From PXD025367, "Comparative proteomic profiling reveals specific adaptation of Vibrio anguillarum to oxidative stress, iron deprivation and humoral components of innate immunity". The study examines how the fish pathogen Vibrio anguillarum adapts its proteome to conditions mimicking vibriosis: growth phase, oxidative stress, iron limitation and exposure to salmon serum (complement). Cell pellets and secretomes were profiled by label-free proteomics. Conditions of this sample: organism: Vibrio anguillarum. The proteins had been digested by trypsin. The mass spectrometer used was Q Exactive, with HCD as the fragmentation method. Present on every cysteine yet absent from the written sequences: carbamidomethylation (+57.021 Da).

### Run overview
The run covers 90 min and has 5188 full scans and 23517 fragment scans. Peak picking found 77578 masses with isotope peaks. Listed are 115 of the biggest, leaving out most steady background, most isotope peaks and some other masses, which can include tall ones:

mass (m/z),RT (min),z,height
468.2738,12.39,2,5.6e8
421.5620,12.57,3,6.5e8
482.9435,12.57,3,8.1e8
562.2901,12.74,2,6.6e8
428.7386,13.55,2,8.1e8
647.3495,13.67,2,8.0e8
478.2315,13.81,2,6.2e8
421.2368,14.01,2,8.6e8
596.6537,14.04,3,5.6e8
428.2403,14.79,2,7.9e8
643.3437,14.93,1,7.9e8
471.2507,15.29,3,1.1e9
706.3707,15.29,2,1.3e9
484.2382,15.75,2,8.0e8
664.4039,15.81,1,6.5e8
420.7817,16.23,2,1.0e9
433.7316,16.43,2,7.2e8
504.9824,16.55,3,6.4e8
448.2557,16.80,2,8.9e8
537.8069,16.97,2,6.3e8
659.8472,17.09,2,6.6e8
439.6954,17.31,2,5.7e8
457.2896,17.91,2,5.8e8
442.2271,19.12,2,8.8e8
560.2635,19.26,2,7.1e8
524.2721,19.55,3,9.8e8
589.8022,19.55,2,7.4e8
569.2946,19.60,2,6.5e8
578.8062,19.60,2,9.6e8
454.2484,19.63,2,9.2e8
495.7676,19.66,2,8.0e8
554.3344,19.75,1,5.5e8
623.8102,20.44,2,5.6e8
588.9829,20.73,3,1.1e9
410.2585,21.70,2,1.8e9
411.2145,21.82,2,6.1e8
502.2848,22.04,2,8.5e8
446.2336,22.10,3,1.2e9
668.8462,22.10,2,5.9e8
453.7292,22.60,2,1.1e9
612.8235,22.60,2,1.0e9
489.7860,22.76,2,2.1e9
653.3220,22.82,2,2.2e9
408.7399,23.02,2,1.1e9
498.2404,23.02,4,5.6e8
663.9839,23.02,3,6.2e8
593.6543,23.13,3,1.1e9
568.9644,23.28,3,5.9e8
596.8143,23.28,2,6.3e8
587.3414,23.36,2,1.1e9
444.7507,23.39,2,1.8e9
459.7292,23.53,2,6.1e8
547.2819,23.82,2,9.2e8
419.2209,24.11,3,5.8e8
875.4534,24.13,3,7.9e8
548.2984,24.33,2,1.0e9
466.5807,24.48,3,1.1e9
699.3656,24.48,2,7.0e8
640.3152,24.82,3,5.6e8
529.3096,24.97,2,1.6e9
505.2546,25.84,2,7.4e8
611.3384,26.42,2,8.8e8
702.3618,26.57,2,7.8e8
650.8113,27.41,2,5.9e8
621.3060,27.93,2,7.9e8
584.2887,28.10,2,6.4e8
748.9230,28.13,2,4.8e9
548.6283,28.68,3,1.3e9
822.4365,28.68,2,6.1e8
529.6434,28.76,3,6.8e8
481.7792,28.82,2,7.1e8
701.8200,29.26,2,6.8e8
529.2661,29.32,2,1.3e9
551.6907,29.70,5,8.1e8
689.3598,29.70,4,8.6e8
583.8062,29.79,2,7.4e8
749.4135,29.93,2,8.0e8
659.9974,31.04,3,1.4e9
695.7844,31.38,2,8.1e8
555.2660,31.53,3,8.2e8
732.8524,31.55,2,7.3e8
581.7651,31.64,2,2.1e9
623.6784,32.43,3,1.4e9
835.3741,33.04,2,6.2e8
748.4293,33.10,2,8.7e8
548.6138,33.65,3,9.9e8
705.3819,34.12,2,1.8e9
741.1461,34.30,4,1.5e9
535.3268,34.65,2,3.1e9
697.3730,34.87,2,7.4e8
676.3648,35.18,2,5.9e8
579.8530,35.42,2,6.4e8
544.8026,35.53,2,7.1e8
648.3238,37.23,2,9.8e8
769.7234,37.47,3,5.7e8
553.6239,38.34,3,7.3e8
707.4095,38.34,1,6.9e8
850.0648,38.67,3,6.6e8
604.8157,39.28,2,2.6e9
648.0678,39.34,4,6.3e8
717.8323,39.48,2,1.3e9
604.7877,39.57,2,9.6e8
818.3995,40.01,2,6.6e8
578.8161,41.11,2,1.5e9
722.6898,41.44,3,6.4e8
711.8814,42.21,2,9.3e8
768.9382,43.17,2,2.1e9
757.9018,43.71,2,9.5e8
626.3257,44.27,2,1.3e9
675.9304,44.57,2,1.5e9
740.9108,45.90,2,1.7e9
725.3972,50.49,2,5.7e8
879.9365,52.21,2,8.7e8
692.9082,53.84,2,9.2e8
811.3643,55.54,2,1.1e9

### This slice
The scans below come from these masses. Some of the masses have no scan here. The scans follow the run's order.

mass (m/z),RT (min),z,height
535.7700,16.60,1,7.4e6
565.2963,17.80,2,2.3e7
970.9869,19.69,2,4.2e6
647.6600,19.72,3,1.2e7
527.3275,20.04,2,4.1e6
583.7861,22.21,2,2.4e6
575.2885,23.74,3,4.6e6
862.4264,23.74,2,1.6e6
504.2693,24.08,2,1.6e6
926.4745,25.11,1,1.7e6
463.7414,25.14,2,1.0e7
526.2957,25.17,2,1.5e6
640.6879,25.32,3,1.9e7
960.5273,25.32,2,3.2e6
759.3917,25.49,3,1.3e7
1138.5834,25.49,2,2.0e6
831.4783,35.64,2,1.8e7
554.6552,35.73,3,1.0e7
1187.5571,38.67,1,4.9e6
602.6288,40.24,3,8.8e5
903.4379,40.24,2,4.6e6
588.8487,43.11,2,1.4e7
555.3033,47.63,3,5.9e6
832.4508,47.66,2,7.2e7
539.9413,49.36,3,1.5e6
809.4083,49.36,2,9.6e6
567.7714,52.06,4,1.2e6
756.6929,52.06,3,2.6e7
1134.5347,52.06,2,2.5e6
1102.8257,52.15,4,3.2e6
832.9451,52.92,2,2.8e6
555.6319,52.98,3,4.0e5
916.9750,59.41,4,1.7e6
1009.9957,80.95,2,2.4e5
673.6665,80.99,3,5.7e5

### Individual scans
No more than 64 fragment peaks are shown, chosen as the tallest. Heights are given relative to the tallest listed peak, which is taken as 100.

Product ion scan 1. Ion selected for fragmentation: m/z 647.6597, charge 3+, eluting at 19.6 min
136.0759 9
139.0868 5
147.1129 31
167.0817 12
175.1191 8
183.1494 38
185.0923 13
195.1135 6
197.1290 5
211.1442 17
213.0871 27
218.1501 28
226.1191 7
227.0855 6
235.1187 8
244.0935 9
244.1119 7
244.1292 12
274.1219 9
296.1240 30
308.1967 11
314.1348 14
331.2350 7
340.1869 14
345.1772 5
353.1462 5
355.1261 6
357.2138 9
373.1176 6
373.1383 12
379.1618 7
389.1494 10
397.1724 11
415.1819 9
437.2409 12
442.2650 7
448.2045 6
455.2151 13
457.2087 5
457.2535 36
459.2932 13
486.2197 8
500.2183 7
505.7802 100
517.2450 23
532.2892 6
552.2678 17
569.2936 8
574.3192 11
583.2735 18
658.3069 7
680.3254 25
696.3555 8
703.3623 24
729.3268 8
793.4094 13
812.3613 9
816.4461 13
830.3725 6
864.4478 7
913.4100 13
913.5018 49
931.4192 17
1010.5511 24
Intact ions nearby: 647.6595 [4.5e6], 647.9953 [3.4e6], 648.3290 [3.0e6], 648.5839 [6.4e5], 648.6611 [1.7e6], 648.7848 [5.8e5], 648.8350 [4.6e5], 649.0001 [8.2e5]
Proposed peptides:
* KDLCPDTTPPIEDQIAK (prob. 99%)
Assignments:
147.1129 → y1+
183.1494 → int(PI-CO)
185.0923 → int(PD-CO)
195.1135 → int(PP)
211.1442 → int(PI)
213.0871 → int(PD)
218.1501 → y2+
226.1191 → b2-H2O+
244.0935 → int(DQ)
244.1292 → b2+
274.1219 → int(LC)
296.1240 → int(PDT-H2O)
308.1967 → int(PPI)
314.1348 → int(PDT)
331.2350 → y3+
340.1869 → b3-NH3+
355.1261 → int(EDQ-H2O)
357.2138 → b3+
373.1176 → int(CPD)
373.1383 → int(EDQ)
389.1494 → int(DLC)
415.1819 → int(PDTT)
437.2409 → int(PPIE)
442.2650 → y4-NH3+
455.2151 → int(PIED)
457.2087 → b8-H2O++
457.2535 → y8++
459.2932 → y4+
486.2197 → int(IEDQ)
500.2183 → b4-NH3+
505.7802 → y9++
517.2450 → b4+
552.2678 → int(PPIED)
574.3192 → y5+
583.2735 → int(PIEDQ)
680.3254 → int(PPIEDQ)
696.3555 → int(PIEDQI)
703.3623 → y6+
729.3268 → b6+
812.3613 → b7-H2O+
816.4461 → y7+
830.3725 → b7+
913.4100 → b8-H2O+
913.5018 → y8+
931.4192 → b8+
1010.5511 → y9+

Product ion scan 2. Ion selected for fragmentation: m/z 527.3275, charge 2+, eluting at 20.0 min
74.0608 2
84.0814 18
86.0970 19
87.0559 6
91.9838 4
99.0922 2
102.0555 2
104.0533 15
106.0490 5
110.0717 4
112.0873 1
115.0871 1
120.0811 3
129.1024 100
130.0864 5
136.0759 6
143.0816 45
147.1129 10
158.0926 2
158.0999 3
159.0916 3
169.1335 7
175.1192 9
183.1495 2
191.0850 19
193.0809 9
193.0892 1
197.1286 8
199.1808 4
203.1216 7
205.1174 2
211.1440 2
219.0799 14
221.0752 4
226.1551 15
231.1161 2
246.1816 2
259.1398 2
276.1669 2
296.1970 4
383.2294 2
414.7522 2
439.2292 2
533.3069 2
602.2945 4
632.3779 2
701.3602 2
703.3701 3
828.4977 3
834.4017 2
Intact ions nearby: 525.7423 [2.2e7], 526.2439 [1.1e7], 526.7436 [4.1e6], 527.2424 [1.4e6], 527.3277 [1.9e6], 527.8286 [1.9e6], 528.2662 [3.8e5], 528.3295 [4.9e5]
Proposed peptides:
* PKPVVSWLK (prob. 60%)
Assignments:
84.0814 → imm(K-NH3)
86.0970 → imm(L/I)
129.1024 → y1-H2O+
130.0864 → y1-NH3+
147.1129 → y1+
159.0916 → imm(W)
226.1551 → b2+
414.7522 → y7++
533.3069 → y4+
632.3779 → y5+
828.4977 → y7+

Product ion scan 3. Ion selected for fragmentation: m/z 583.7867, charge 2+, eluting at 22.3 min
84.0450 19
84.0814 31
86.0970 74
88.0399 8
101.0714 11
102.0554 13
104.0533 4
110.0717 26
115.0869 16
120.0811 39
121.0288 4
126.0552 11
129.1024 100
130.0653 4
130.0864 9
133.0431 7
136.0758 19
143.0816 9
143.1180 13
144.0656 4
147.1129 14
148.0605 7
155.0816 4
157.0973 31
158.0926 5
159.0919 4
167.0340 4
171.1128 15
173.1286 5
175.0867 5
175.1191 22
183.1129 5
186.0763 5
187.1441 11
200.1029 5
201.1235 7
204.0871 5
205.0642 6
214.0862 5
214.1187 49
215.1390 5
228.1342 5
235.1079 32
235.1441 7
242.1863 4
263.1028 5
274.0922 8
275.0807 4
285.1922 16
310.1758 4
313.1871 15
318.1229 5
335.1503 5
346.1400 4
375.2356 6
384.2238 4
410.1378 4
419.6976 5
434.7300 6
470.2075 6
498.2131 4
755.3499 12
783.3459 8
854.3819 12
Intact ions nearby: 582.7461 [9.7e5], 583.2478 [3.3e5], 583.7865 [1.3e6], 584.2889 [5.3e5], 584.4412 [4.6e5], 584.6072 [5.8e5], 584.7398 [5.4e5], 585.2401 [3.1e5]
Proposed peptides:
* (carb)-IGVAAQNCYK (prob. 90%)
Assignments:
84.0450 → imm(Q-NH3)
84.0814 → imm(K-NH3)
86.0970 → imm(L/I)
101.0714 → imm(Q)
115.0869 → int(AA-CO)
129.1024 → a1+
130.0864 → y1-NH3+
133.0431 → imm(C(cam))
136.0758 → imm(Y)
143.0816 → int(AA)
143.1180 → int(VA-CO)
147.1129 → y1+
157.0973 → b1+
171.1128 → int(VA)
200.1029 → int(AQ)
214.1187 → b2+
228.1342 → int(GVA)
275.0807 → int(NC)
285.1922 → a3+
310.1758 → y2+
313.1871 → b3+
384.2238 → b4+
470.2075 → y3+
783.3459 → y6+
854.3819 → y7+

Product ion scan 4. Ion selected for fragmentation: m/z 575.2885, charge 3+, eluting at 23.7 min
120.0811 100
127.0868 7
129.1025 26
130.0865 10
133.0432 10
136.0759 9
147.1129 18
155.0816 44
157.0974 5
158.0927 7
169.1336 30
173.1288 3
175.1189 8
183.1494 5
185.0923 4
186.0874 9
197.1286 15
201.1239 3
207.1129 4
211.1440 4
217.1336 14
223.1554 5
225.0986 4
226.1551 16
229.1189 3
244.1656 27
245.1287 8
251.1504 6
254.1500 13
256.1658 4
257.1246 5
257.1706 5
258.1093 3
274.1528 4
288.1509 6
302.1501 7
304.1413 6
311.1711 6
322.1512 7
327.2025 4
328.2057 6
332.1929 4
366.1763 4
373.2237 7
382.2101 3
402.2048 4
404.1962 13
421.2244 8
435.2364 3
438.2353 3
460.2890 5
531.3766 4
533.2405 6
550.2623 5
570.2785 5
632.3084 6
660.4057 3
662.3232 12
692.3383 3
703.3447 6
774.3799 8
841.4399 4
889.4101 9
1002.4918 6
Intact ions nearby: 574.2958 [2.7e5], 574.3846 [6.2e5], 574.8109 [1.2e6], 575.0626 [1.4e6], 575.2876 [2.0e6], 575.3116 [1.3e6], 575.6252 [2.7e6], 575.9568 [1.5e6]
Proposed peptides:
* FPGVPSHLDAAVECPK (prob. 99%)
Assignments:
120.0811 → imm(F)
127.0868 → int(PG-CO)
129.1025 → y1-H2O+
130.0865 → y1-NH3+
133.0432 → imm(C(cam))
147.1129 → y1+
155.0816 → int(PG)
157.0974 → int(GV)
169.1336 → int(VP-CO)
185.0923 → int(PS)
197.1286 → int(VP)
201.1239 → int(LD-CO)
217.1336 → a2+
223.1554 → int(HL-CO)
225.0986 → int(SH)
226.1551 → y2-H2O+
229.1189 → int(LD)
244.1656 → y2+
245.1287 → b2+
251.1504 → int(HL)
254.1500 → int(PGV)
258.1093 → int(DAA)
274.1528 → a3+
302.1501 → b3+
304.1413 → int(PSH-H2O)
322.1512 → int(PSH)
366.1763 → int(HLD)
404.1962 → y3+
435.2364 → int(PSHL)
438.2353 → int(PGVPS)
533.2405 → y4+
550.2623 → int(PSHLD)
570.2785 → y10++
632.3084 → y5+
662.3232 → y12++
703.3447 → y6+
774.3799 → y7+
889.4101 → y8+
1002.4918 → y9+

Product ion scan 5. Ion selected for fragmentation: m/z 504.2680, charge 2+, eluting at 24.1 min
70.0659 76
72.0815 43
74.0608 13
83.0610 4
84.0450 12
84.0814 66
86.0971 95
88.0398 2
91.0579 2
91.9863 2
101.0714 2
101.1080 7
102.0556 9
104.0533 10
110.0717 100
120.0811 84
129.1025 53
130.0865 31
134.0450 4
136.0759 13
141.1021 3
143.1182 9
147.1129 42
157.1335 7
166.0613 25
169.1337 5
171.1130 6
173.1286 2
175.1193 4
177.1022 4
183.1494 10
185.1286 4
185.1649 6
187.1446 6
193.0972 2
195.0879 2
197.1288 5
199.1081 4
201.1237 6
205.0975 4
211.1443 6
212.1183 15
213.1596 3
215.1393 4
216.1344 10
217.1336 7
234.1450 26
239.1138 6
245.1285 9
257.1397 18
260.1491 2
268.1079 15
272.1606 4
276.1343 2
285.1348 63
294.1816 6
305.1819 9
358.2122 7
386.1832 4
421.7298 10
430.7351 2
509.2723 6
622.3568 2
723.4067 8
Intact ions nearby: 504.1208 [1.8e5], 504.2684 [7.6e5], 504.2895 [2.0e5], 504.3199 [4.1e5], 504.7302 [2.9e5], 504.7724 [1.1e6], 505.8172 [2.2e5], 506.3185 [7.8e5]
Proposed peptides:
* FHTLGFASK (prob. 50%)
* FHTIGFASK (prob. 50%)
Assignments (first sequence):
74.0608 → imm(T)
84.0814 → imm(K-NH3)
86.0971 → imm(L/I)
101.1080 → imm(K)
110.0717 → imm(H)
120.0811 → imm(F)
129.1025 → y1-H2O+
130.0865 → y1-NH3+
143.1182 → int(LG-CO)
147.1129 → y1+
171.1130 → int(LG)
177.1022 → int(GF-CO)
187.1446 → int(TL-CO)
197.1288 → int(TL-H2O)
205.0975 → int(GF)
215.1393 → int(TL)
216.1344 → y2-H2O+
234.1450 → y2+
239.1138 → int(HT)
257.1397 → a2+
272.1606 → int(TLG)
276.1343 → int(GFA)
285.1348 → b2+
305.1819 → y3+
386.1832 → b3+
421.7298 → y8-H2O++
430.7351 → y8++
509.2723 → y5+
622.3568 → y6+
723.4067 → y7+

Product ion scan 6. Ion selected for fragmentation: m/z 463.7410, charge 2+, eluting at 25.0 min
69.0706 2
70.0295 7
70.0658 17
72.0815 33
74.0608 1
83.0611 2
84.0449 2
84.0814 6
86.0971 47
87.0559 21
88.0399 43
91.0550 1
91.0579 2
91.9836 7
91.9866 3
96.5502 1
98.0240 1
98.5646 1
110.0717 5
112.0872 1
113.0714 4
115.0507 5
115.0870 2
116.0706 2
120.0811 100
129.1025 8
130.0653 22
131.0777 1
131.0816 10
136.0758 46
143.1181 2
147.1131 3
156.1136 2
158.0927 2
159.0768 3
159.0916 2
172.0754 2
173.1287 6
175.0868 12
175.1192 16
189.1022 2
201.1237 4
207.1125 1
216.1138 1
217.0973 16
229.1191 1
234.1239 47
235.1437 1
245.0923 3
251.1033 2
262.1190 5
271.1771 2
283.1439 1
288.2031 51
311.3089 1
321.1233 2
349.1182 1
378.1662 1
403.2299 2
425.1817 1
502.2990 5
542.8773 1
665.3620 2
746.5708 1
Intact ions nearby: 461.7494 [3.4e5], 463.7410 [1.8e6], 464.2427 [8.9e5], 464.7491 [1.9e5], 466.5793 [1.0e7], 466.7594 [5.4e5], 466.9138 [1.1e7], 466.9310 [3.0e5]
Proposed peptides:
* NFYVDLR (prob. 95%)
Assignments:
72.0815 → imm(V)
86.0971 → imm(L/I)
87.0559 → a1+
88.0399 → imm(D)
112.0872 → imm(R-NH3)
120.0811 → imm(F)
136.0758 → imm(Y)
158.0927 → y1-NH3+
175.1192 → y1+
201.1237 → int(DL-CO)
229.1191 → int(DL)
234.1239 → a2+
245.0923 → b2-NH3+
262.1190 → b2+
271.1771 → y2-NH3+
288.2031 → y2+
378.1662 → int(YVD)
403.2299 → y3+
425.1817 → b3+
502.2990 → y4+
665.3620 → y5+

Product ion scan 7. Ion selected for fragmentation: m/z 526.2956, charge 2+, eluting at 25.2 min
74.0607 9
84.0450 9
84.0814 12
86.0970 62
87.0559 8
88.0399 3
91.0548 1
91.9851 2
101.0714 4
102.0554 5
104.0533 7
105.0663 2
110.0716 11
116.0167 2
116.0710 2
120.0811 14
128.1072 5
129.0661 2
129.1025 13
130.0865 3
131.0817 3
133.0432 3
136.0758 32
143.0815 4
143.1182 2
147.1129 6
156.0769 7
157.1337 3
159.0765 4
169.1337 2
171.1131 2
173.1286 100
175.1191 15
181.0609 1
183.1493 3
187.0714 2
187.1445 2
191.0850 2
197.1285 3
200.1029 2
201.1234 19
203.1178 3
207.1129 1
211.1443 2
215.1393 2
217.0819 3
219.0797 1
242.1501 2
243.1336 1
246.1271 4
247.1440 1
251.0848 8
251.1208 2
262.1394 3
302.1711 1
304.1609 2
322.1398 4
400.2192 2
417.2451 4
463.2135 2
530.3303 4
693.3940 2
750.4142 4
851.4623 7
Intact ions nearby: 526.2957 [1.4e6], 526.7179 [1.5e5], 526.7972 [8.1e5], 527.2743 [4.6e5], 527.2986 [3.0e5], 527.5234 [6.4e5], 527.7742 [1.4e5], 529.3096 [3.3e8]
Proposed peptides:
* SITGYILER (prob. 99%)
Assignments:
74.0607 → imm(T)
84.0450 → imm(E-H2O)
86.0970 → imm(L/I)
102.0554 → imm(E)
131.0817 → int(TG-CO)
136.0758 → imm(Y)
159.0765 → int(TG)
173.1286 → a2+
175.1191 → y1+
187.1445 → int(IT-CO)
197.1285 → int(IT-H2O)
201.1234 → b2+
215.1393 → int(IT)
243.1336 → int(LE)
302.1711 → b3+
304.1609 → y2+
322.1398 → int(TGY)
400.2192 → y3-NH3+
417.2451 → y3+
530.3303 → y4+
693.3940 → y5+
750.4142 → y6+
851.4623 → y7+

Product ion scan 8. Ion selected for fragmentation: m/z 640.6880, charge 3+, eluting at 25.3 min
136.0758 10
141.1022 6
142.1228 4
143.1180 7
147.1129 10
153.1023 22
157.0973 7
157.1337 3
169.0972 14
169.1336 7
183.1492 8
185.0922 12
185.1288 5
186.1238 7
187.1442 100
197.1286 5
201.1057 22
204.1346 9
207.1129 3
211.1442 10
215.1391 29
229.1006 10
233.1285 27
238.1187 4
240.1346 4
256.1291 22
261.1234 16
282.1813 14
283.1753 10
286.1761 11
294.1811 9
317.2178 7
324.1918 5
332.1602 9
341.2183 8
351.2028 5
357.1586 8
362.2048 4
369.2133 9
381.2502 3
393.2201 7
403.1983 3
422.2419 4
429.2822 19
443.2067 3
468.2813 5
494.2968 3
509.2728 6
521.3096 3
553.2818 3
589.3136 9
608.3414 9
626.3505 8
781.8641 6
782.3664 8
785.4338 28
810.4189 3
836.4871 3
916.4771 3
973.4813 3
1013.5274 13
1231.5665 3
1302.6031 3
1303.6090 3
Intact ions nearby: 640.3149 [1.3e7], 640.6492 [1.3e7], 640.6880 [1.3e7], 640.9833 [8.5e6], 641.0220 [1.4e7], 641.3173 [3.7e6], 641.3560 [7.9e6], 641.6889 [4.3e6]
Proposed peptides:
* SPAIVSAPLAPMPVCPGKK (prob. 98%)
Assignments:
147.1129 → y1+
157.0973 → a2+
185.0922 → b2+
238.1187 → b3-H2O+
256.1291 → b3+
282.1813 → int(PAI)
283.1753 → int(PGK)
341.2183 → a4+
351.2028 → b4-H2O+
357.1586 → int(PVC)
369.2133 → b4+
381.2502 → int(PAIV)
393.2201 → y7++
429.2822 → y4+
443.2067 → int(CPGK)
468.2813 → b5+
589.3136 → y5+
608.3414 → b7-H2O+
626.3505 → b7+
785.4338 → y7+
836.4871 → b9+
916.4771 → y8+
1013.5274 → y9+

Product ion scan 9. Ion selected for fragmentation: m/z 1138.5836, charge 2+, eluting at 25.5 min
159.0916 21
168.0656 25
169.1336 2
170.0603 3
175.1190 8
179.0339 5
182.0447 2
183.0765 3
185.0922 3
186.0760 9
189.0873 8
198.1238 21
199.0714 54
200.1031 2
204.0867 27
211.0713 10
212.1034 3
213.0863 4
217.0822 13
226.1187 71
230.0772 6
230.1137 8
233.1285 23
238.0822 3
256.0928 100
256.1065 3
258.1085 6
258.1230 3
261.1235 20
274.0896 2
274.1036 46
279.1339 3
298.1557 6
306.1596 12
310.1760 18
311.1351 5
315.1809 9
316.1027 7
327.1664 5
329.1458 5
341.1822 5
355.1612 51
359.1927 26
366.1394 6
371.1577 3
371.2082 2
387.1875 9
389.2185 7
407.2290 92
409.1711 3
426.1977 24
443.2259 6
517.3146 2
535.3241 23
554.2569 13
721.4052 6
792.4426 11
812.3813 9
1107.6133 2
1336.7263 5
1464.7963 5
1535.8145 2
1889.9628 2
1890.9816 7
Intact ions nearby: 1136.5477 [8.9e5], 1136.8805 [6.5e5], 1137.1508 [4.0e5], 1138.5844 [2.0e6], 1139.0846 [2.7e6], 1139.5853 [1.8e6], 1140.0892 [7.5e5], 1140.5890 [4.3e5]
Proposed peptides:
* DTGIPQEAQTQTTIAWKPYK (prob. 99%)
Assignments:
159.0916 → imm(W)
189.0873 → a2+
198.1238 → int(PQ-CO)
199.0714 → b2-H2O+
200.1031 → int(AQ)
212.1034 → int(QT-H2O)
217.0822 → b2+
226.1187 → int(PQ)
230.1137 → int(QT)
233.1285 → int(PY-CO)
256.0928 → b3-H2O+
258.1085 → int(QE)
258.1230 → int(AW)
261.1235 → int(PY)
274.1036 → b3+
310.1760 → y2+
311.1351 → int(QEA-H2O)
315.1809 → int(WK)
329.1458 → int(QEA)
355.1612 → int(PQE)
359.1927 → a4+
371.2082 → int(IAW)
387.1875 → b4+
389.2185 → y3-H2O+
407.2290 → y3+
426.1977 → int(PQEA)
517.3146 → y4-H2O+
535.3241 → y4+
554.2569 → int(PQEAQ)
721.4052 → y5+
792.4426 → y6+
812.3813 → b8+
1107.6133 → y9+
1336.7263 → y11+
1464.7963 → y12+
1535.8145 → y13+
1889.9628 → y16+

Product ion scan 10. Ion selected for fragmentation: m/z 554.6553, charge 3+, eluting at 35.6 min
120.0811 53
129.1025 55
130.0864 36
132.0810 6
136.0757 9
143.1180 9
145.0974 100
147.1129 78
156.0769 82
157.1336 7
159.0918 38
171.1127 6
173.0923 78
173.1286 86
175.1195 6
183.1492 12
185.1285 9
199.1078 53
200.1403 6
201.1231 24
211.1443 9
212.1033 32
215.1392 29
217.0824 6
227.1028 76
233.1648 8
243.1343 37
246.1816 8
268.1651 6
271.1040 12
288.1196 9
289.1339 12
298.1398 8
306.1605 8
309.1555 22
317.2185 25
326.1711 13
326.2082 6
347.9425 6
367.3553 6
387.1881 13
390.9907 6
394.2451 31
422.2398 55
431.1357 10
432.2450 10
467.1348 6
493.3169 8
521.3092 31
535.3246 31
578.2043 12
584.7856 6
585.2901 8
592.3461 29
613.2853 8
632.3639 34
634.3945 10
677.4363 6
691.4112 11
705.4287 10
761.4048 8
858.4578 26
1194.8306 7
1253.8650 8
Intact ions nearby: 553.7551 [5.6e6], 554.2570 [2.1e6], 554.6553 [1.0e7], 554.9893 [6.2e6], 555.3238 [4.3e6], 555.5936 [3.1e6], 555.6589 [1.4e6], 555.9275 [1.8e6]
Proposed peptides:
* LPPNIVAVPEVTDAVK (prob. 99%)
Assignments:
129.1025 → y1-H2O+
130.0864 → y1-NH3+
147.1129 → y1+
183.1492 → a2+
211.1443 → b2+
246.1816 → y2+
268.1651 → int(AVP)
288.1196 → int(TDA)
309.1555 → int(PPN)
317.2185 → y3+
326.1711 → int(VPE)
387.1881 → int(VTDA)
394.2451 → a4+
422.2398 → b4+
432.2450 → y4+
521.3092 → int(PPNIV)
535.3246 → b5+
592.3461 → int(PPNIVA)
613.2853 → int(PEVTDA)
632.3639 → y6+
634.3945 → b6+
677.4363 → a7+
705.4287 → b7+
761.4048 → y7+
858.4578 → y8+

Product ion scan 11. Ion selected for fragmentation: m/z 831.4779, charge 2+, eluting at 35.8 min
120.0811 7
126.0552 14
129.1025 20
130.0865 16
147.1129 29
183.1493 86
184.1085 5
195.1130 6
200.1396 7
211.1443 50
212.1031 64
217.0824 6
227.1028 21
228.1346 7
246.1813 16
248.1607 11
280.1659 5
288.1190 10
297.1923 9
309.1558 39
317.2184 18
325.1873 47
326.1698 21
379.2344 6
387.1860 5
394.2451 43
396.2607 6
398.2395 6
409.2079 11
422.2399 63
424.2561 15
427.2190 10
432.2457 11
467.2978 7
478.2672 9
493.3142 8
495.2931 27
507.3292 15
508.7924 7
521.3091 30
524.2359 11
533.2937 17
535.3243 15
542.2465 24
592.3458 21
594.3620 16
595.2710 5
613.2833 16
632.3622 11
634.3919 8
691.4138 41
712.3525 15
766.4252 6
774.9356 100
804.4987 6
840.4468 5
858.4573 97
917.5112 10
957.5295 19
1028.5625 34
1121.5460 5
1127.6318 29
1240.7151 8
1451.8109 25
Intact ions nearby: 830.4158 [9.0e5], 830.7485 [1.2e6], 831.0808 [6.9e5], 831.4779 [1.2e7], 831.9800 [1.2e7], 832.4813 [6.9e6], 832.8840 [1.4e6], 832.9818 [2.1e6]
Same neutral mass as scan 10, in a different charge state and at about the same time. Recurring here: scan 10's b5+, b6+, y1+, y2+, y3+, y4+, y6+ and y8+.
Proposed peptides:
* LPPNIVAVPEVTDAVK (prob. 99%)
Assignments:
129.1025 → y1-H2O+
130.0865 → y1-NH3+
147.1129 → y1+
183.1493 → a2+
184.1085 → int(PN-CO)
195.1130 → int(PP)
200.1396 → int(NI-CO)
211.1443 → b2+
212.1031 → int(PN)
217.0824 → int(TD)
227.1028 → int(PE)
228.1346 → int(NI)
246.1813 → y2+
288.1190 → int(TDA)
309.1558 → int(PPN)
317.2184 → y3+
325.1873 → int(PNI)
326.1698 → int(VPE)
387.1860 → int(VTDA)
394.2451 → a4+
398.2395 → int(NIVA)
422.2399 → b4+
424.2561 → int(PNIV)
427.2190 → int(PEVT)
432.2457 → y4+
495.2931 → int(PNIVA)
507.3292 → a5+
521.3091 → int(PPNIV)
533.2937 → y5+
535.3243 → b5+
542.2465 → int(PEVTD)
592.3458 → int(PPNIVA)
594.3620 → int(PNIVAV)
613.2833 → int(PEVTDA)
632.3622 → y6+
634.3919 → b6+
766.4252 → y15-NH3++
774.9356 → y15++
804.4987 → b8+
840.4468 → y8-H2O+
858.4573 → y8+
957.5295 → y9+
1028.5625 → y10+
1127.6318 → y11+
1240.7151 → y12+
1451.8109 → y14+

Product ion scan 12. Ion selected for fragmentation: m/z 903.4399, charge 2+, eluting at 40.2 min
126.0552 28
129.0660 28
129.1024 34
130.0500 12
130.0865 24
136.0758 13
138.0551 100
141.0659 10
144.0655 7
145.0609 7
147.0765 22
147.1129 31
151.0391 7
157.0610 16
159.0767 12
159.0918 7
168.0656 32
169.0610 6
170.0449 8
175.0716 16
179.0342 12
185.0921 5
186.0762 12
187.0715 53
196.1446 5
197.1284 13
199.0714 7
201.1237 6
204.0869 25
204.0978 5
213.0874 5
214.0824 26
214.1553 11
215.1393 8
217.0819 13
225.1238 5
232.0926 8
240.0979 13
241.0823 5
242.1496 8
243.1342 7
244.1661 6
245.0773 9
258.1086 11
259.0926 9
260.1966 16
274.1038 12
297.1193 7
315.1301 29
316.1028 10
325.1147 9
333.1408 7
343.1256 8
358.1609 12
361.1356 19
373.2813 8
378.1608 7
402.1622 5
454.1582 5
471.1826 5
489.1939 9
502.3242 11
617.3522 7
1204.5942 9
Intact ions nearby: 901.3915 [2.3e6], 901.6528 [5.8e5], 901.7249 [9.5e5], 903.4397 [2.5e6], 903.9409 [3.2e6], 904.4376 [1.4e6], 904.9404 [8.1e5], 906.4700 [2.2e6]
Proposed peptides:
* SSGEQISEEEIDELLK (prob. 99%)
Assignments:
129.1024 → y1-H2O+
130.0865 → y1-NH3+
147.0765 → a2+
147.1129 → y1+
157.0610 → b2-H2O+
175.0716 → b2+
204.0978 → a3+
214.0824 → b3-H2O+
232.0926 → b3+
260.1966 → y2+
274.1038 → int(SGE)
297.1193 → int(GEQ-H2O)
315.1301 → int(GEQ)
333.1408 → a4+
343.1256 → b4-H2O+
358.1609 → int(EID)
361.1356 → b4+
373.2813 → y3+
402.1622 → int(SGEQ)
471.1826 → b5-H2O+
489.1939 → b5+
502.3242 → y4+
617.3522 → y5+
1204.5942 → y10+

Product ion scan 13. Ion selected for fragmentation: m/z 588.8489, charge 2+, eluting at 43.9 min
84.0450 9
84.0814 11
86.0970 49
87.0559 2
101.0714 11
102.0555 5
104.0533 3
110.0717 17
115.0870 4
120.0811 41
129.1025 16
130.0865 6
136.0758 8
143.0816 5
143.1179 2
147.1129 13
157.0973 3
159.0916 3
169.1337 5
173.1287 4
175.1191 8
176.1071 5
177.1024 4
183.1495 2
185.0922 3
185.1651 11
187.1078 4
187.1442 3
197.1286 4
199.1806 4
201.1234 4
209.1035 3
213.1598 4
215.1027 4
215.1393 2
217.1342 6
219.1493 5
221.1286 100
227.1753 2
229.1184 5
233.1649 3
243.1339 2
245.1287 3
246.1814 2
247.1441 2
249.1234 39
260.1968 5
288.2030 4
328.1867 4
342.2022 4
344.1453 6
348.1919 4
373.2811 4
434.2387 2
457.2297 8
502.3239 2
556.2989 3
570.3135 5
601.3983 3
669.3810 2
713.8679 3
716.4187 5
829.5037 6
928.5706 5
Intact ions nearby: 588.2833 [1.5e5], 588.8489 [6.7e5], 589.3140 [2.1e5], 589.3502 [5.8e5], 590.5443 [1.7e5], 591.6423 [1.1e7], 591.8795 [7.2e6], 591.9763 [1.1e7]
Proposed peptides:
* TFVLDVELIK (prob. 99%)
Assignments:
84.0450 → imm(E-H2O)
84.0814 → imm(K-NH3)
86.0970 → imm(L/I)
102.0555 → imm(E)
120.0811 → imm(F)
129.1025 → y1-H2O+
130.0865 → y1-NH3+
147.1129 → y1+
185.1651 → int(VL-CO)
187.1078 → int(DV-CO)
199.1806 → int(LI-CO)
201.1234 → int(LD-CO)
213.1598 → int(VL)
215.1027 → int(DV)
215.1393 → int(EL-CO)
219.1493 → int(FV-CO)
221.1286 → a2+
227.1753 → int(LI)
229.1184 → int(LD)
243.1339 → int(EL)
247.1441 → int(FV)
249.1234 → b2+
260.1968 → y2+
328.1867 → int(VLD)
342.2022 → int(VEL)
344.1453 → int(DVE)
348.1919 → b3+
373.2811 → y3+
457.2297 → int(LDVE)
502.3239 → y4+
601.3983 → y5+
716.4187 → y6+
829.5037 → y7+
928.5706 → y8+

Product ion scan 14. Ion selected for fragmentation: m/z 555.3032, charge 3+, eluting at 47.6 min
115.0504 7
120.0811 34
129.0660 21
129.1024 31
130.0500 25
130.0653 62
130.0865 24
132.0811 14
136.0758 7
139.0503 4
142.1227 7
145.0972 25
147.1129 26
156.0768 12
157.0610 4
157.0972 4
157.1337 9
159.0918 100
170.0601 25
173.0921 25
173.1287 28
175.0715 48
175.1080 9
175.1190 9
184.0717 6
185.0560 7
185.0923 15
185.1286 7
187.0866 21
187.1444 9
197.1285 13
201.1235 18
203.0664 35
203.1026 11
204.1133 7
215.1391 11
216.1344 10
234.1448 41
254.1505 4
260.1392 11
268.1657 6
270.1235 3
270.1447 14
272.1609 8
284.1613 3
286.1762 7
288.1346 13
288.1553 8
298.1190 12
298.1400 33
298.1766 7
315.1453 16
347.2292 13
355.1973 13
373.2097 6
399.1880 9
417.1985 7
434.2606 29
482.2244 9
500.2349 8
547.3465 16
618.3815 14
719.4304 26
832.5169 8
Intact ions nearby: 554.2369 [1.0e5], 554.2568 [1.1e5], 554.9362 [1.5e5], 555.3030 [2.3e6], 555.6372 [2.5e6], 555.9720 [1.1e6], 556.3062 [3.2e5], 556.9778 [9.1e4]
Proposed peptides:
* DSITTWQITAISLSK (prob. 99%)
Assignments:
129.1024 → y1-H2O+
130.0865 → y1-NH3+
145.0972 → int(TA-CO)
147.1129 → y1+
157.1337 → int(AI-CO)
159.0918 → imm(W)
173.0921 → int(TA)
173.1287 → int(SI-CO)
175.0715 → a2+
175.1080 → int(TT-CO)
185.0560 → b2-H2O+
185.0923 → int(TT-H2O)
185.1286 → int(AI)
187.1444 → int(IT-CO)
197.1285 → int(IT-H2O)
201.1235 → int(SI)
203.0664 → b2+
203.1026 → int(TT)
215.1391 → int(IT)
216.1344 → y2-H2O+
234.1448 → y2+
254.1505 → int(AIS-H2O)
260.1392 → int(TW-CO)
268.1657 → int(ITA-H2O)
270.1235 → int(TW-H2O)
272.1609 → int(AIS)
286.1762 → int(ITA)
288.1346 → int(TW)
288.1553 → a3+
298.1400 → b3-H2O+
315.1453 → int(WQ)
347.2292 → y3+
373.2097 → int(TAIS)
399.1880 → b4-H2O+
417.1985 → b4+
434.2606 → y4+
500.2349 → b5-H2O+
547.3465 → y5+
618.3815 → y6+
719.4304 → y7+
832.5169 → y8+

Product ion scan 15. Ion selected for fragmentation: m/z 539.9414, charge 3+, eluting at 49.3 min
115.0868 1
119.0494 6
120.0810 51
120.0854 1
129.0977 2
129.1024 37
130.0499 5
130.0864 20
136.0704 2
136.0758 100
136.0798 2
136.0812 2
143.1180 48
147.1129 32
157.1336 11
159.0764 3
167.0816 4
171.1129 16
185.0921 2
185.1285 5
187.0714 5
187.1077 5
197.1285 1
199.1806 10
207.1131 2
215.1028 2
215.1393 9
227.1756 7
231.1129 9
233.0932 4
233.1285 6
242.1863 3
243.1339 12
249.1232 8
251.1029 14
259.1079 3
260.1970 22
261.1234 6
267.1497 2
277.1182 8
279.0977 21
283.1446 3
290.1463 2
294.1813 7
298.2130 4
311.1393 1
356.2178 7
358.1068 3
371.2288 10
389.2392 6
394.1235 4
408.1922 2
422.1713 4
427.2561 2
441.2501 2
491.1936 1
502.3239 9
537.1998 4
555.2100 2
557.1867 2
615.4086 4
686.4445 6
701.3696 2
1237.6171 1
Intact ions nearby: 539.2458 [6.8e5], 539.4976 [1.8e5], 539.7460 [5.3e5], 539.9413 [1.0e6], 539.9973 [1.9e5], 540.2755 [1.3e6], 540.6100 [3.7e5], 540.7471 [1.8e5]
Proposed peptides:
* EFYDYDVALIELK (prob. 99%)
Assignments:
120.0810 → imm(F)
129.1024 → y1-H2O+
130.0864 → y1-NH3+
136.0758 → imm(Y)
143.1180 → int(VA-CO)
147.1129 → y1+
157.1336 → int(AL-CO)
171.1129 → int(VA)
185.1285 → int(AL)
187.1077 → int(DV-CO)
199.1806 → int(LI-CO)
215.1028 → int(DV)
215.1393 → int(IE-CO)
227.1756 → int(LI)
242.1863 → y2-H2O+
243.1339 → int(IE)
249.1232 → a2+
251.1029 → int(YD-CO)
259.1079 → b2-H2O+
260.1970 → y2+
277.1182 → b2+
279.0977 → int(YD)
283.1446 → int(FY-CO)
298.2130 → int(ALI)
311.1393 → int(FY)
356.2178 → int(LIE)
371.2288 → y3-H2O+
389.2392 → y3+
394.1235 → int(DYD)
422.1713 → b3-H2O+
427.2561 → int(ALIE)
502.3239 → y4+
537.1998 → b4-H2O+
555.2100 → b4+
557.1867 → int(YDYD)
615.4086 → y5+
686.4445 → y6+

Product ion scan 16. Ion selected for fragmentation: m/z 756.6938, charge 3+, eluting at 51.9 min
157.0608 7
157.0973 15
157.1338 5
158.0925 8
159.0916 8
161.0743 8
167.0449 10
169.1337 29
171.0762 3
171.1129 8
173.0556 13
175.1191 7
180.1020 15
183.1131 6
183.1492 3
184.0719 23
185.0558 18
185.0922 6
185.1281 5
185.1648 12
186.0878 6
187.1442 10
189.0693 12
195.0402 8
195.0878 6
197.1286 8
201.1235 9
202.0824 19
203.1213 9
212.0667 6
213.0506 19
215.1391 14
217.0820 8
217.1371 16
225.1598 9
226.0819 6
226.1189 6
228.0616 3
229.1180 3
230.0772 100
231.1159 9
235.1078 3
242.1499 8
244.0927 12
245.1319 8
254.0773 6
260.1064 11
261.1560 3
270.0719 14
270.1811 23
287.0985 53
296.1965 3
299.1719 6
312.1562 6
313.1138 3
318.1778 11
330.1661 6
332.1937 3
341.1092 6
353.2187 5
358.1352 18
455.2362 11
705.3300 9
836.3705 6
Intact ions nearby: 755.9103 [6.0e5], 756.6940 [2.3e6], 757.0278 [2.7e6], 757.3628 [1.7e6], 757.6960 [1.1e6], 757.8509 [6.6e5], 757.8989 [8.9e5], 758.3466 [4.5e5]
Proposed peptides:
* NDGALGVITDFTDIMSYHGNK (prob. 90%)
Assignments:
202.0824 → a2+
212.0667 → b2-H2O+
213.0506 → b2-NH3+
230.0772 → b2+
242.1499 → int(GAL)
244.0927 → int(DGA)
261.1560 → y2+
270.0719 → b3-NH3+
270.1811 → int(LGV)
287.0985 → b3+
299.1719 → int(GALG)
312.1562 → int(ITD-H2O)
318.1778 → y3+
330.1661 → int(ITD)
341.1092 → b4-NH3+
358.1352 → b4+
455.2362 → y4+
705.3300 → y6+
836.3705 → y7+

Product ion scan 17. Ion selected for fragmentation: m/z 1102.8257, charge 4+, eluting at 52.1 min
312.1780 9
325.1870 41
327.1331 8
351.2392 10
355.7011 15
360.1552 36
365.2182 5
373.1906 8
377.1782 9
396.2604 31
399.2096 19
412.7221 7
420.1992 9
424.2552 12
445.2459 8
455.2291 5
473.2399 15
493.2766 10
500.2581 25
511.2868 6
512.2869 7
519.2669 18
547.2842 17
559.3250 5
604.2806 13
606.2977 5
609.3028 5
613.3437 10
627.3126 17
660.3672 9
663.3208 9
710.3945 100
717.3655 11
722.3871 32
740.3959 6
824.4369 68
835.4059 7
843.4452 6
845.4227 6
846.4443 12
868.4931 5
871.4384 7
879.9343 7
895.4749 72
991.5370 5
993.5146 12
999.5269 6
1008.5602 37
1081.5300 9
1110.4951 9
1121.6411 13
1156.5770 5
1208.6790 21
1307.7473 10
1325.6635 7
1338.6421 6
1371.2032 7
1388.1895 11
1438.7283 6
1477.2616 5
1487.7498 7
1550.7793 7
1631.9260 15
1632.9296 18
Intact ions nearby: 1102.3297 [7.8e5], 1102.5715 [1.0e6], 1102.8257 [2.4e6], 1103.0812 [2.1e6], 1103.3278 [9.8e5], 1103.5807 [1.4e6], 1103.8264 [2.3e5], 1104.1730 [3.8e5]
Proposed peptides:
* YYKPGLPFDIMIQVGFQDGSPAHNVPVQVSLLANPITSHR selected as M+2 (prob. 85%)
* YYKPGLPFDIMIQVGFQDGSPAHN(deam)VPVQVSLLANPITSHR selected as M+1 (prob. 5%)
Assignments (first sequence):
312.1780 → y2+
325.1870 → int(PVQ)
327.1331 → b2+
355.7011 → y6++
360.1552 → int(PFD)
365.2182 → int(PGLP)
373.1906 → int(MIQ)
396.2604 → int(KPGL)
399.2096 → y3+
412.7221 → y7++
420.1992 → int(PAHN)
424.2552 → int(VPVQ)
455.2291 → b3+
473.2399 → int(LPFD)
500.2581 → y4+
511.2868 → int(PVQVS)
512.2869 → int(PGLPF)
519.2669 → int(PAHNV)
604.2806 → int(PFDIM)
609.3028 → b5+
613.3437 → y5+
627.3126 → int(PGLPFD)
710.3945 → y6+
717.3655 → int(PFDIMI)
722.3871 → b6+
824.4369 → y7+
846.4443 → y24+++
895.4749 → y8+
991.5370 → y18++
999.5269 → b17++
1008.5602 → y9+
1081.5300 → b9+
1121.6411 → y10+
1208.6790 → y11+
1307.7473 → y12+
1325.6635 → b11+
1338.6421 → b24++
1371.2032 → y26++
1388.1895 → b25++
1438.7283 → b12+
1631.9260 → y15+
1632.9296 → y15+ isotope

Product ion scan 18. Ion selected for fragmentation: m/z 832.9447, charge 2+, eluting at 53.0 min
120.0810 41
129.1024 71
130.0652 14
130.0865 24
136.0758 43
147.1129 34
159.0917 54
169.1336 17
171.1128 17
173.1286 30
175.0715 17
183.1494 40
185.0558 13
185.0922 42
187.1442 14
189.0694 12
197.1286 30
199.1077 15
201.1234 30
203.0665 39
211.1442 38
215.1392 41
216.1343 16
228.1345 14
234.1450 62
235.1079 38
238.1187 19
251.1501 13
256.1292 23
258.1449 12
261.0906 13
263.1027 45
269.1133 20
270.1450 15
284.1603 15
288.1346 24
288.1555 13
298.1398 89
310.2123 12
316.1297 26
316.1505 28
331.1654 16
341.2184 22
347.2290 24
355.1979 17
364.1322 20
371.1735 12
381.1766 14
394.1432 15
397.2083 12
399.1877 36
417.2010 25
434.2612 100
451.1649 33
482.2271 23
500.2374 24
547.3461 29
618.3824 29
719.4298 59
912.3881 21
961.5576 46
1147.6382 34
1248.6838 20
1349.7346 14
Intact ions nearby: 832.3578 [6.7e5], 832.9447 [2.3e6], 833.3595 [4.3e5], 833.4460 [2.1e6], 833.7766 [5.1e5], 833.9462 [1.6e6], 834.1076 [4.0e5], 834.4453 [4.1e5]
Compared with scan 14, this peptide measures about 0.99 Da heavier. Shared peaks include that scan's b4+, y1+, y2+, y3+, y4+, y5+, y6+ and y7+.
Proposed peptides:
* DSITTWQ(deam)ITAISLSK (prob. 98%)
Assignments:
129.1024 → y1-H2O+
130.0865 → y1-NH3+
147.1129 → y1+
159.0917 → imm(W)
173.1286 → int(SI-CO)
175.0715 → a2+
185.0558 → b2-H2O+
187.1442 → int(IT-CO)
197.1286 → int(IT-H2O)
201.1234 → int(SI)
203.0665 → b2+
215.1392 → int(IT)
216.1343 → y2-H2O+
234.1450 → y2+
288.1346 → int(TW)
288.1555 → a3+
298.1398 → b3-H2O+
316.1297 → int(WQ(deam))
316.1505 → b3+
347.2290 → y3+
399.1877 → b4-H2O+
417.2010 → b4+
434.2612 → y4+
500.2374 → b5-H2O+
547.3461 → y5+
618.3824 → y6+
719.4298 → y7+
961.5576 → y9+
1147.6382 → y10+
1248.6838 → y11+
1349.7346 → y12+

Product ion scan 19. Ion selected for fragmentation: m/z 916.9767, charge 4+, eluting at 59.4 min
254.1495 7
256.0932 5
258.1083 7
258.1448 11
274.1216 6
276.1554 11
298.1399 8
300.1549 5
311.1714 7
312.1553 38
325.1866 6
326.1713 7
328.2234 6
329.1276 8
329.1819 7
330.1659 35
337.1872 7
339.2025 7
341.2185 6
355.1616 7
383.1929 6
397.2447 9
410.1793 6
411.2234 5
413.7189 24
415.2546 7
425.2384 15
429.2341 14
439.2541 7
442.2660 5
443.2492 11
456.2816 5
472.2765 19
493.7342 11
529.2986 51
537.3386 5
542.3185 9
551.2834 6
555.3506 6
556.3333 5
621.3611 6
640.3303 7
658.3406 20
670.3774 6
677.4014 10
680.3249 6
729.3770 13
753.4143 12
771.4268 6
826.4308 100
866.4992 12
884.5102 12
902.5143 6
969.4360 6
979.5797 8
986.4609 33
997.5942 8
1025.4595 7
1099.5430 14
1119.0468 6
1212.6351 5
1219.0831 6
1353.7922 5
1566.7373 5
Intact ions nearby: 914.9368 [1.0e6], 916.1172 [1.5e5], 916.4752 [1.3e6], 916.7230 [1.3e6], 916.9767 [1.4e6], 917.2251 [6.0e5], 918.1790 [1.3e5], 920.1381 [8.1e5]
Proposed peptides:
* IDTIVQTLLVEAEGTQETVSHNALLCPAEGPVEK selected as M+3 (prob. 99%)
Assignments:
254.1495 → int(GPV)
258.1083 → int(QE)
258.1448 → y2-H2O+
274.1216 → int(LC)
276.1554 → y2+
298.1399 → int(PAE)
300.1549 → int(VEA)
311.1714 → int(VQT-H2O)
312.1553 → b3-H2O+
326.1713 → int(PVE)
328.2234 → int(TLL)
329.1276 → int(CPA)
329.1819 → int(VQT)
330.1659 → b3+
341.2185 → int(IVQ)
355.1616 → int(PAEG)
383.1929 → int(EGPV)
410.1793 → int(SHNA)
413.7189 → y8++
415.2546 → a4+
425.2384 → b4-H2O+
429.2341 → int(DTIV)
442.2660 → int(TIVQ)
443.2492 → b4+
456.2816 → int(QTLL)
472.2765 → y4+
493.7342 → y9++
529.2986 → y5+
542.3185 → b5+
551.2834 → int(PAEGPV)
640.3303 → y6-H2O+
658.3406 → y6+
670.3774 → b6+
729.3770 → y7+
753.4143 → b7-H2O+
771.4268 → b7+
826.4308 → y8+
866.4992 → b8-H2O+
884.5102 → b8+
969.4360 → y9-NH3+
979.5797 → b9-H2O+
986.4609 → y9+
997.5942 → b9+
1099.5430 → y10+
1119.0468 → y21++
1212.6351 → y11+
1219.0831 → y23++

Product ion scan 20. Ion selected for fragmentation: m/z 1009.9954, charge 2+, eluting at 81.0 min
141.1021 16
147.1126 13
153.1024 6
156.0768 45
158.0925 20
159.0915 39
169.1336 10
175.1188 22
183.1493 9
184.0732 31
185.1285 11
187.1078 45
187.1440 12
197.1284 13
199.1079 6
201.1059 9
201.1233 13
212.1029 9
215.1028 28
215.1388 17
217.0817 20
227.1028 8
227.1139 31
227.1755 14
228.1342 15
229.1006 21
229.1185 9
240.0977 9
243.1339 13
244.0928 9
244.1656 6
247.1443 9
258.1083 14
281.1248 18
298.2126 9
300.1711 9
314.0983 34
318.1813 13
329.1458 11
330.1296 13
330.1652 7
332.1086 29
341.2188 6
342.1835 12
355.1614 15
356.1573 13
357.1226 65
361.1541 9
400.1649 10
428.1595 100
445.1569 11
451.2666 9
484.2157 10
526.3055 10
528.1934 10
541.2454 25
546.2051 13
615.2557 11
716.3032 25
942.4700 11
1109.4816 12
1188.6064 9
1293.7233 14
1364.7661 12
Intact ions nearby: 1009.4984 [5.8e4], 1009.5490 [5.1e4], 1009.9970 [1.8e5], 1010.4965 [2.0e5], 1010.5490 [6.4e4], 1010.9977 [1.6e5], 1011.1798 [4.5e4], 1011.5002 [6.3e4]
Proposed peptides:
* DVDDTLTAFVLITMQEAH (prob. 99%)
Assignments:
156.0768 → y1+
187.1078 → a2+
215.1028 → b2+
227.1139 → y2+
314.0983 → int(DDT-H2O)
318.1813 → int(AFV)
329.1458 → int(QEA)
330.1296 → b3+
330.1652 → int(DTL)
332.1086 → int(DDT)
356.1573 → y3+
361.1541 → int(TMQ)
445.1569 → b4+
484.2157 → y4+
528.1934 → b5-H2O+
546.2051 → b5+
615.2557 → y5+
716.3032 → y6+
942.4700 → y8+
1188.6064 → y10+

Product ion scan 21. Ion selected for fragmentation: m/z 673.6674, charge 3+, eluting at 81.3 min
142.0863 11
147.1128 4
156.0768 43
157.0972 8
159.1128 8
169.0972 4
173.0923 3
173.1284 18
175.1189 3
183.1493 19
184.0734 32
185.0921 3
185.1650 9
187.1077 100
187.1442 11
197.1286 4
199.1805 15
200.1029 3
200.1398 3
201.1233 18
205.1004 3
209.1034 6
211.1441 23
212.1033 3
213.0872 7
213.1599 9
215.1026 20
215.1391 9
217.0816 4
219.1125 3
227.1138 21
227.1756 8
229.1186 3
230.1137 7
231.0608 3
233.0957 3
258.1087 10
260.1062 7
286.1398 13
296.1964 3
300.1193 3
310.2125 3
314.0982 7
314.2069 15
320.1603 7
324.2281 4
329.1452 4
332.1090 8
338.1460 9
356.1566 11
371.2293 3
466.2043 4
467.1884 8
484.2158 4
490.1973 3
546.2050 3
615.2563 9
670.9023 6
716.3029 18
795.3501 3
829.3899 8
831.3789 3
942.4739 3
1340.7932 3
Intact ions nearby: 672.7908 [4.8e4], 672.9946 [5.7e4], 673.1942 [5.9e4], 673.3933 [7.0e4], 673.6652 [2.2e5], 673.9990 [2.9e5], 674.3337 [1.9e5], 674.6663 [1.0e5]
Same neutral mass as scan 20, at another charge and at about the same time. The peaks in common include scan 20's b5+, y1+, y2+, y3+, y4+, y5+, y6+ and y8+.
Proposed peptides:
* DVDDTLTAFVLITMQEAH (prob. 99%)
Assignments:
156.0768 → y1+
173.0923 → int(TA)
185.1650 → int(VL-CO)
187.1077 → a2+
187.1442 → int(TL-CO)
197.1286 → int(TL-H2O)
199.1805 → int(LI-CO)
205.1004 → int(TM-CO)
209.1034 → y2-H2O+
213.1599 → int(VL)
215.1026 → b2+
215.1391 → int(TL)
217.0816 → int(DT)
219.1125 → int(AF)
227.1138 → y2+
227.1756 → int(LI)
230.1137 → int(QE-CO)
231.0608 → int(DD)
233.0957 → int(TM)
258.1087 → int(QE)
260.1062 → int(MQ)
314.0982 → int(DDT-H2O)
320.1603 → int(TAF)
329.1452 → int(QEA)
332.1090 → int(DDT)
338.1460 → y3-H2O+
356.1566 → y3+
466.2043 → y4-H2O+
467.1884 → y4-NH3+
484.2158 → y4+
490.1973 → int(TMQE)
546.2050 → b5+
615.2563 → y5+
716.3029 → y6+
829.3899 → y7+
831.3789 → b8+
942.4739 → y8+

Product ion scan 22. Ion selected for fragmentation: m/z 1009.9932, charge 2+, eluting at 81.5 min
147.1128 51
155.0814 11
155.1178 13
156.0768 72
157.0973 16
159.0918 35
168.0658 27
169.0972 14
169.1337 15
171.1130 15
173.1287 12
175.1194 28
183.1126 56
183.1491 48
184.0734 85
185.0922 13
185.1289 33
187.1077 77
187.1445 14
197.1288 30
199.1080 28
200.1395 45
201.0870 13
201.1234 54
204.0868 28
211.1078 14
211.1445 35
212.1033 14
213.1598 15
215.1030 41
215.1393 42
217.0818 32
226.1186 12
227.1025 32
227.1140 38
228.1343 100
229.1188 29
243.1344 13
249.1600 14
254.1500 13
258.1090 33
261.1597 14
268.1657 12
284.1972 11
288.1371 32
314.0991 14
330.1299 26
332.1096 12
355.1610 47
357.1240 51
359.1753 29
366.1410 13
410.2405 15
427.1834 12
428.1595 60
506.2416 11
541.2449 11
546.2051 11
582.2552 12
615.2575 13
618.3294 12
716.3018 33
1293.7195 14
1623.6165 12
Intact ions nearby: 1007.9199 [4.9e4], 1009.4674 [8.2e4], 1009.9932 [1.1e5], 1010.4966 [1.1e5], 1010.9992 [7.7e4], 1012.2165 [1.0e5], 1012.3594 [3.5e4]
The same precursor as scan 20 and at about the same time. The peaks in common include that scan's b2+, b3+, b5+, y1+, y2+, y5+ and y6+.
Proposed peptides:
* DVDDTLTAFVLITMQEAH (prob. 70%)
Assignments:
156.0768 → y1+
187.1077 → a2+
215.1030 → b2+
227.1140 → y2+
330.1299 → b3+
546.2051 → b5+
615.2575 → y5+
716.3018 → y6+

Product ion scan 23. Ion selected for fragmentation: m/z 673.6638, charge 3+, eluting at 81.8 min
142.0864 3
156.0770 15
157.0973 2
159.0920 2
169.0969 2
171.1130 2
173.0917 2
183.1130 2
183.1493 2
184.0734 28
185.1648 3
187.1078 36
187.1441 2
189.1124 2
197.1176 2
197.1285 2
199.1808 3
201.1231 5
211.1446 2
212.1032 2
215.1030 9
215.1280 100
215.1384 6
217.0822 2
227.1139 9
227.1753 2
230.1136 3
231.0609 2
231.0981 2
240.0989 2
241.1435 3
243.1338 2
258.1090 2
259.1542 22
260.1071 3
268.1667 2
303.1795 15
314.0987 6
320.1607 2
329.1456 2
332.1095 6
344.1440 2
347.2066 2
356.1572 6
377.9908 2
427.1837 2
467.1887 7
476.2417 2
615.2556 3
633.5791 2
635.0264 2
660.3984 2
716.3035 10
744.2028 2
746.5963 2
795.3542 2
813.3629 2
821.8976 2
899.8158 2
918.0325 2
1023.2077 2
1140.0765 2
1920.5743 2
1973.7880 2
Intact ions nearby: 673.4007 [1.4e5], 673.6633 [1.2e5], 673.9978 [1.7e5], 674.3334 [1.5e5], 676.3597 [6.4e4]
Same neutral mass as scan 20, in a different charge state. Shared peaks include that scan's b2+, y1+, y2+, y3+, y5+ and y6+.
Proposed peptides:
* DVDDTLTAFVLITMQEAH (prob. 90%)
Assignments:
156.0770 → y1+
187.1078 → a2+
215.1030 → b2+
227.1139 → y2+
314.0987 → int(DDT-H2O)
320.1607 → int(TAF)
329.1456 → int(QEA)
332.1095 → int(DDT)
356.1572 → y3+
467.1887 → y4-NH3+
615.2556 → y5+
716.3035 → y6+
813.3629 → b8-H2O+

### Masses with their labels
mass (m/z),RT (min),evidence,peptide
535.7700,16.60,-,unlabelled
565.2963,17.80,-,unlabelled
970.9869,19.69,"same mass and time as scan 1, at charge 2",KDLCPDTTPPIEDQIAK
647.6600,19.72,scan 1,KDLCPDTTPPIEDQIAK
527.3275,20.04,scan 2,PKPVVSWLK (uncertain)
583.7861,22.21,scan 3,(carb)-IGVAAQNCYK
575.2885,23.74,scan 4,FPGVPSHLDAAVECPK
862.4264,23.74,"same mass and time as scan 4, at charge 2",FPGVPSHLDAAVECPK
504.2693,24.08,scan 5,FHTLGFASK (I or L uncertain)
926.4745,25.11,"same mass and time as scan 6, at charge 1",NFYVDLR
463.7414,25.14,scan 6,NFYVDLR
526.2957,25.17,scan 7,SITGYILER
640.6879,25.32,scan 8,SPAIVSAPLAPMPVCPGKK
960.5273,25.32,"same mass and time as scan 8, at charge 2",SPAIVSAPLAPMPVCPGKK
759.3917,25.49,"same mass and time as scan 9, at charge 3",DTGIPQEAQTQTTIAWKPYK
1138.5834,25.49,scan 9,DTGIPQEAQTQTTIAWKPYK
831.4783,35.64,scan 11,LPPNIVAVPEVTDAVK
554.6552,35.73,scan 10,LPPNIVAVPEVTDAVK
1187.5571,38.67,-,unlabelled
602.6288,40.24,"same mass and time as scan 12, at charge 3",SSGEQISEEEIDELLK
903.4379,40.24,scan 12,SSGEQISEEEIDELLK
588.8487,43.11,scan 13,TFVLDVELIK
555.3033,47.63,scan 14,DSITTWQITAISLSK
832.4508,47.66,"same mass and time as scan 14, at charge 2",DSITTWQITAISLSK
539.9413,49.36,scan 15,EFYDYDVALIELK
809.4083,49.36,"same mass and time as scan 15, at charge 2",EFYDYDVALIELK
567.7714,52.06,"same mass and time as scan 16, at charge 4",NDGALGVITDFTDIMSYHGNK
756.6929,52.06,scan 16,NDGALGVITDFTDIMSYHGNK
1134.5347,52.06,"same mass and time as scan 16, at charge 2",NDGALGVITDFTDIMSYHGNK
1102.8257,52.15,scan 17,YYKPGLPFDIMIQVGFQDGSPAHNVPVQVSLLANPITSHR selected as M+2
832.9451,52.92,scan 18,DSITTWQ(deam)ITAISLSK
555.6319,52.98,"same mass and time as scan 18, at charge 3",DSITTWQ(deam)ITAISLSK
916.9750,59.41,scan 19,IDTIVQTLLVEAEGTQETVSHNALLCPAEGPVEK selected as M+3
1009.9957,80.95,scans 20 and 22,DVDDTLTAFVLITMQEAH
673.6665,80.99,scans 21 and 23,DVDDTLTAFVLITMQEAH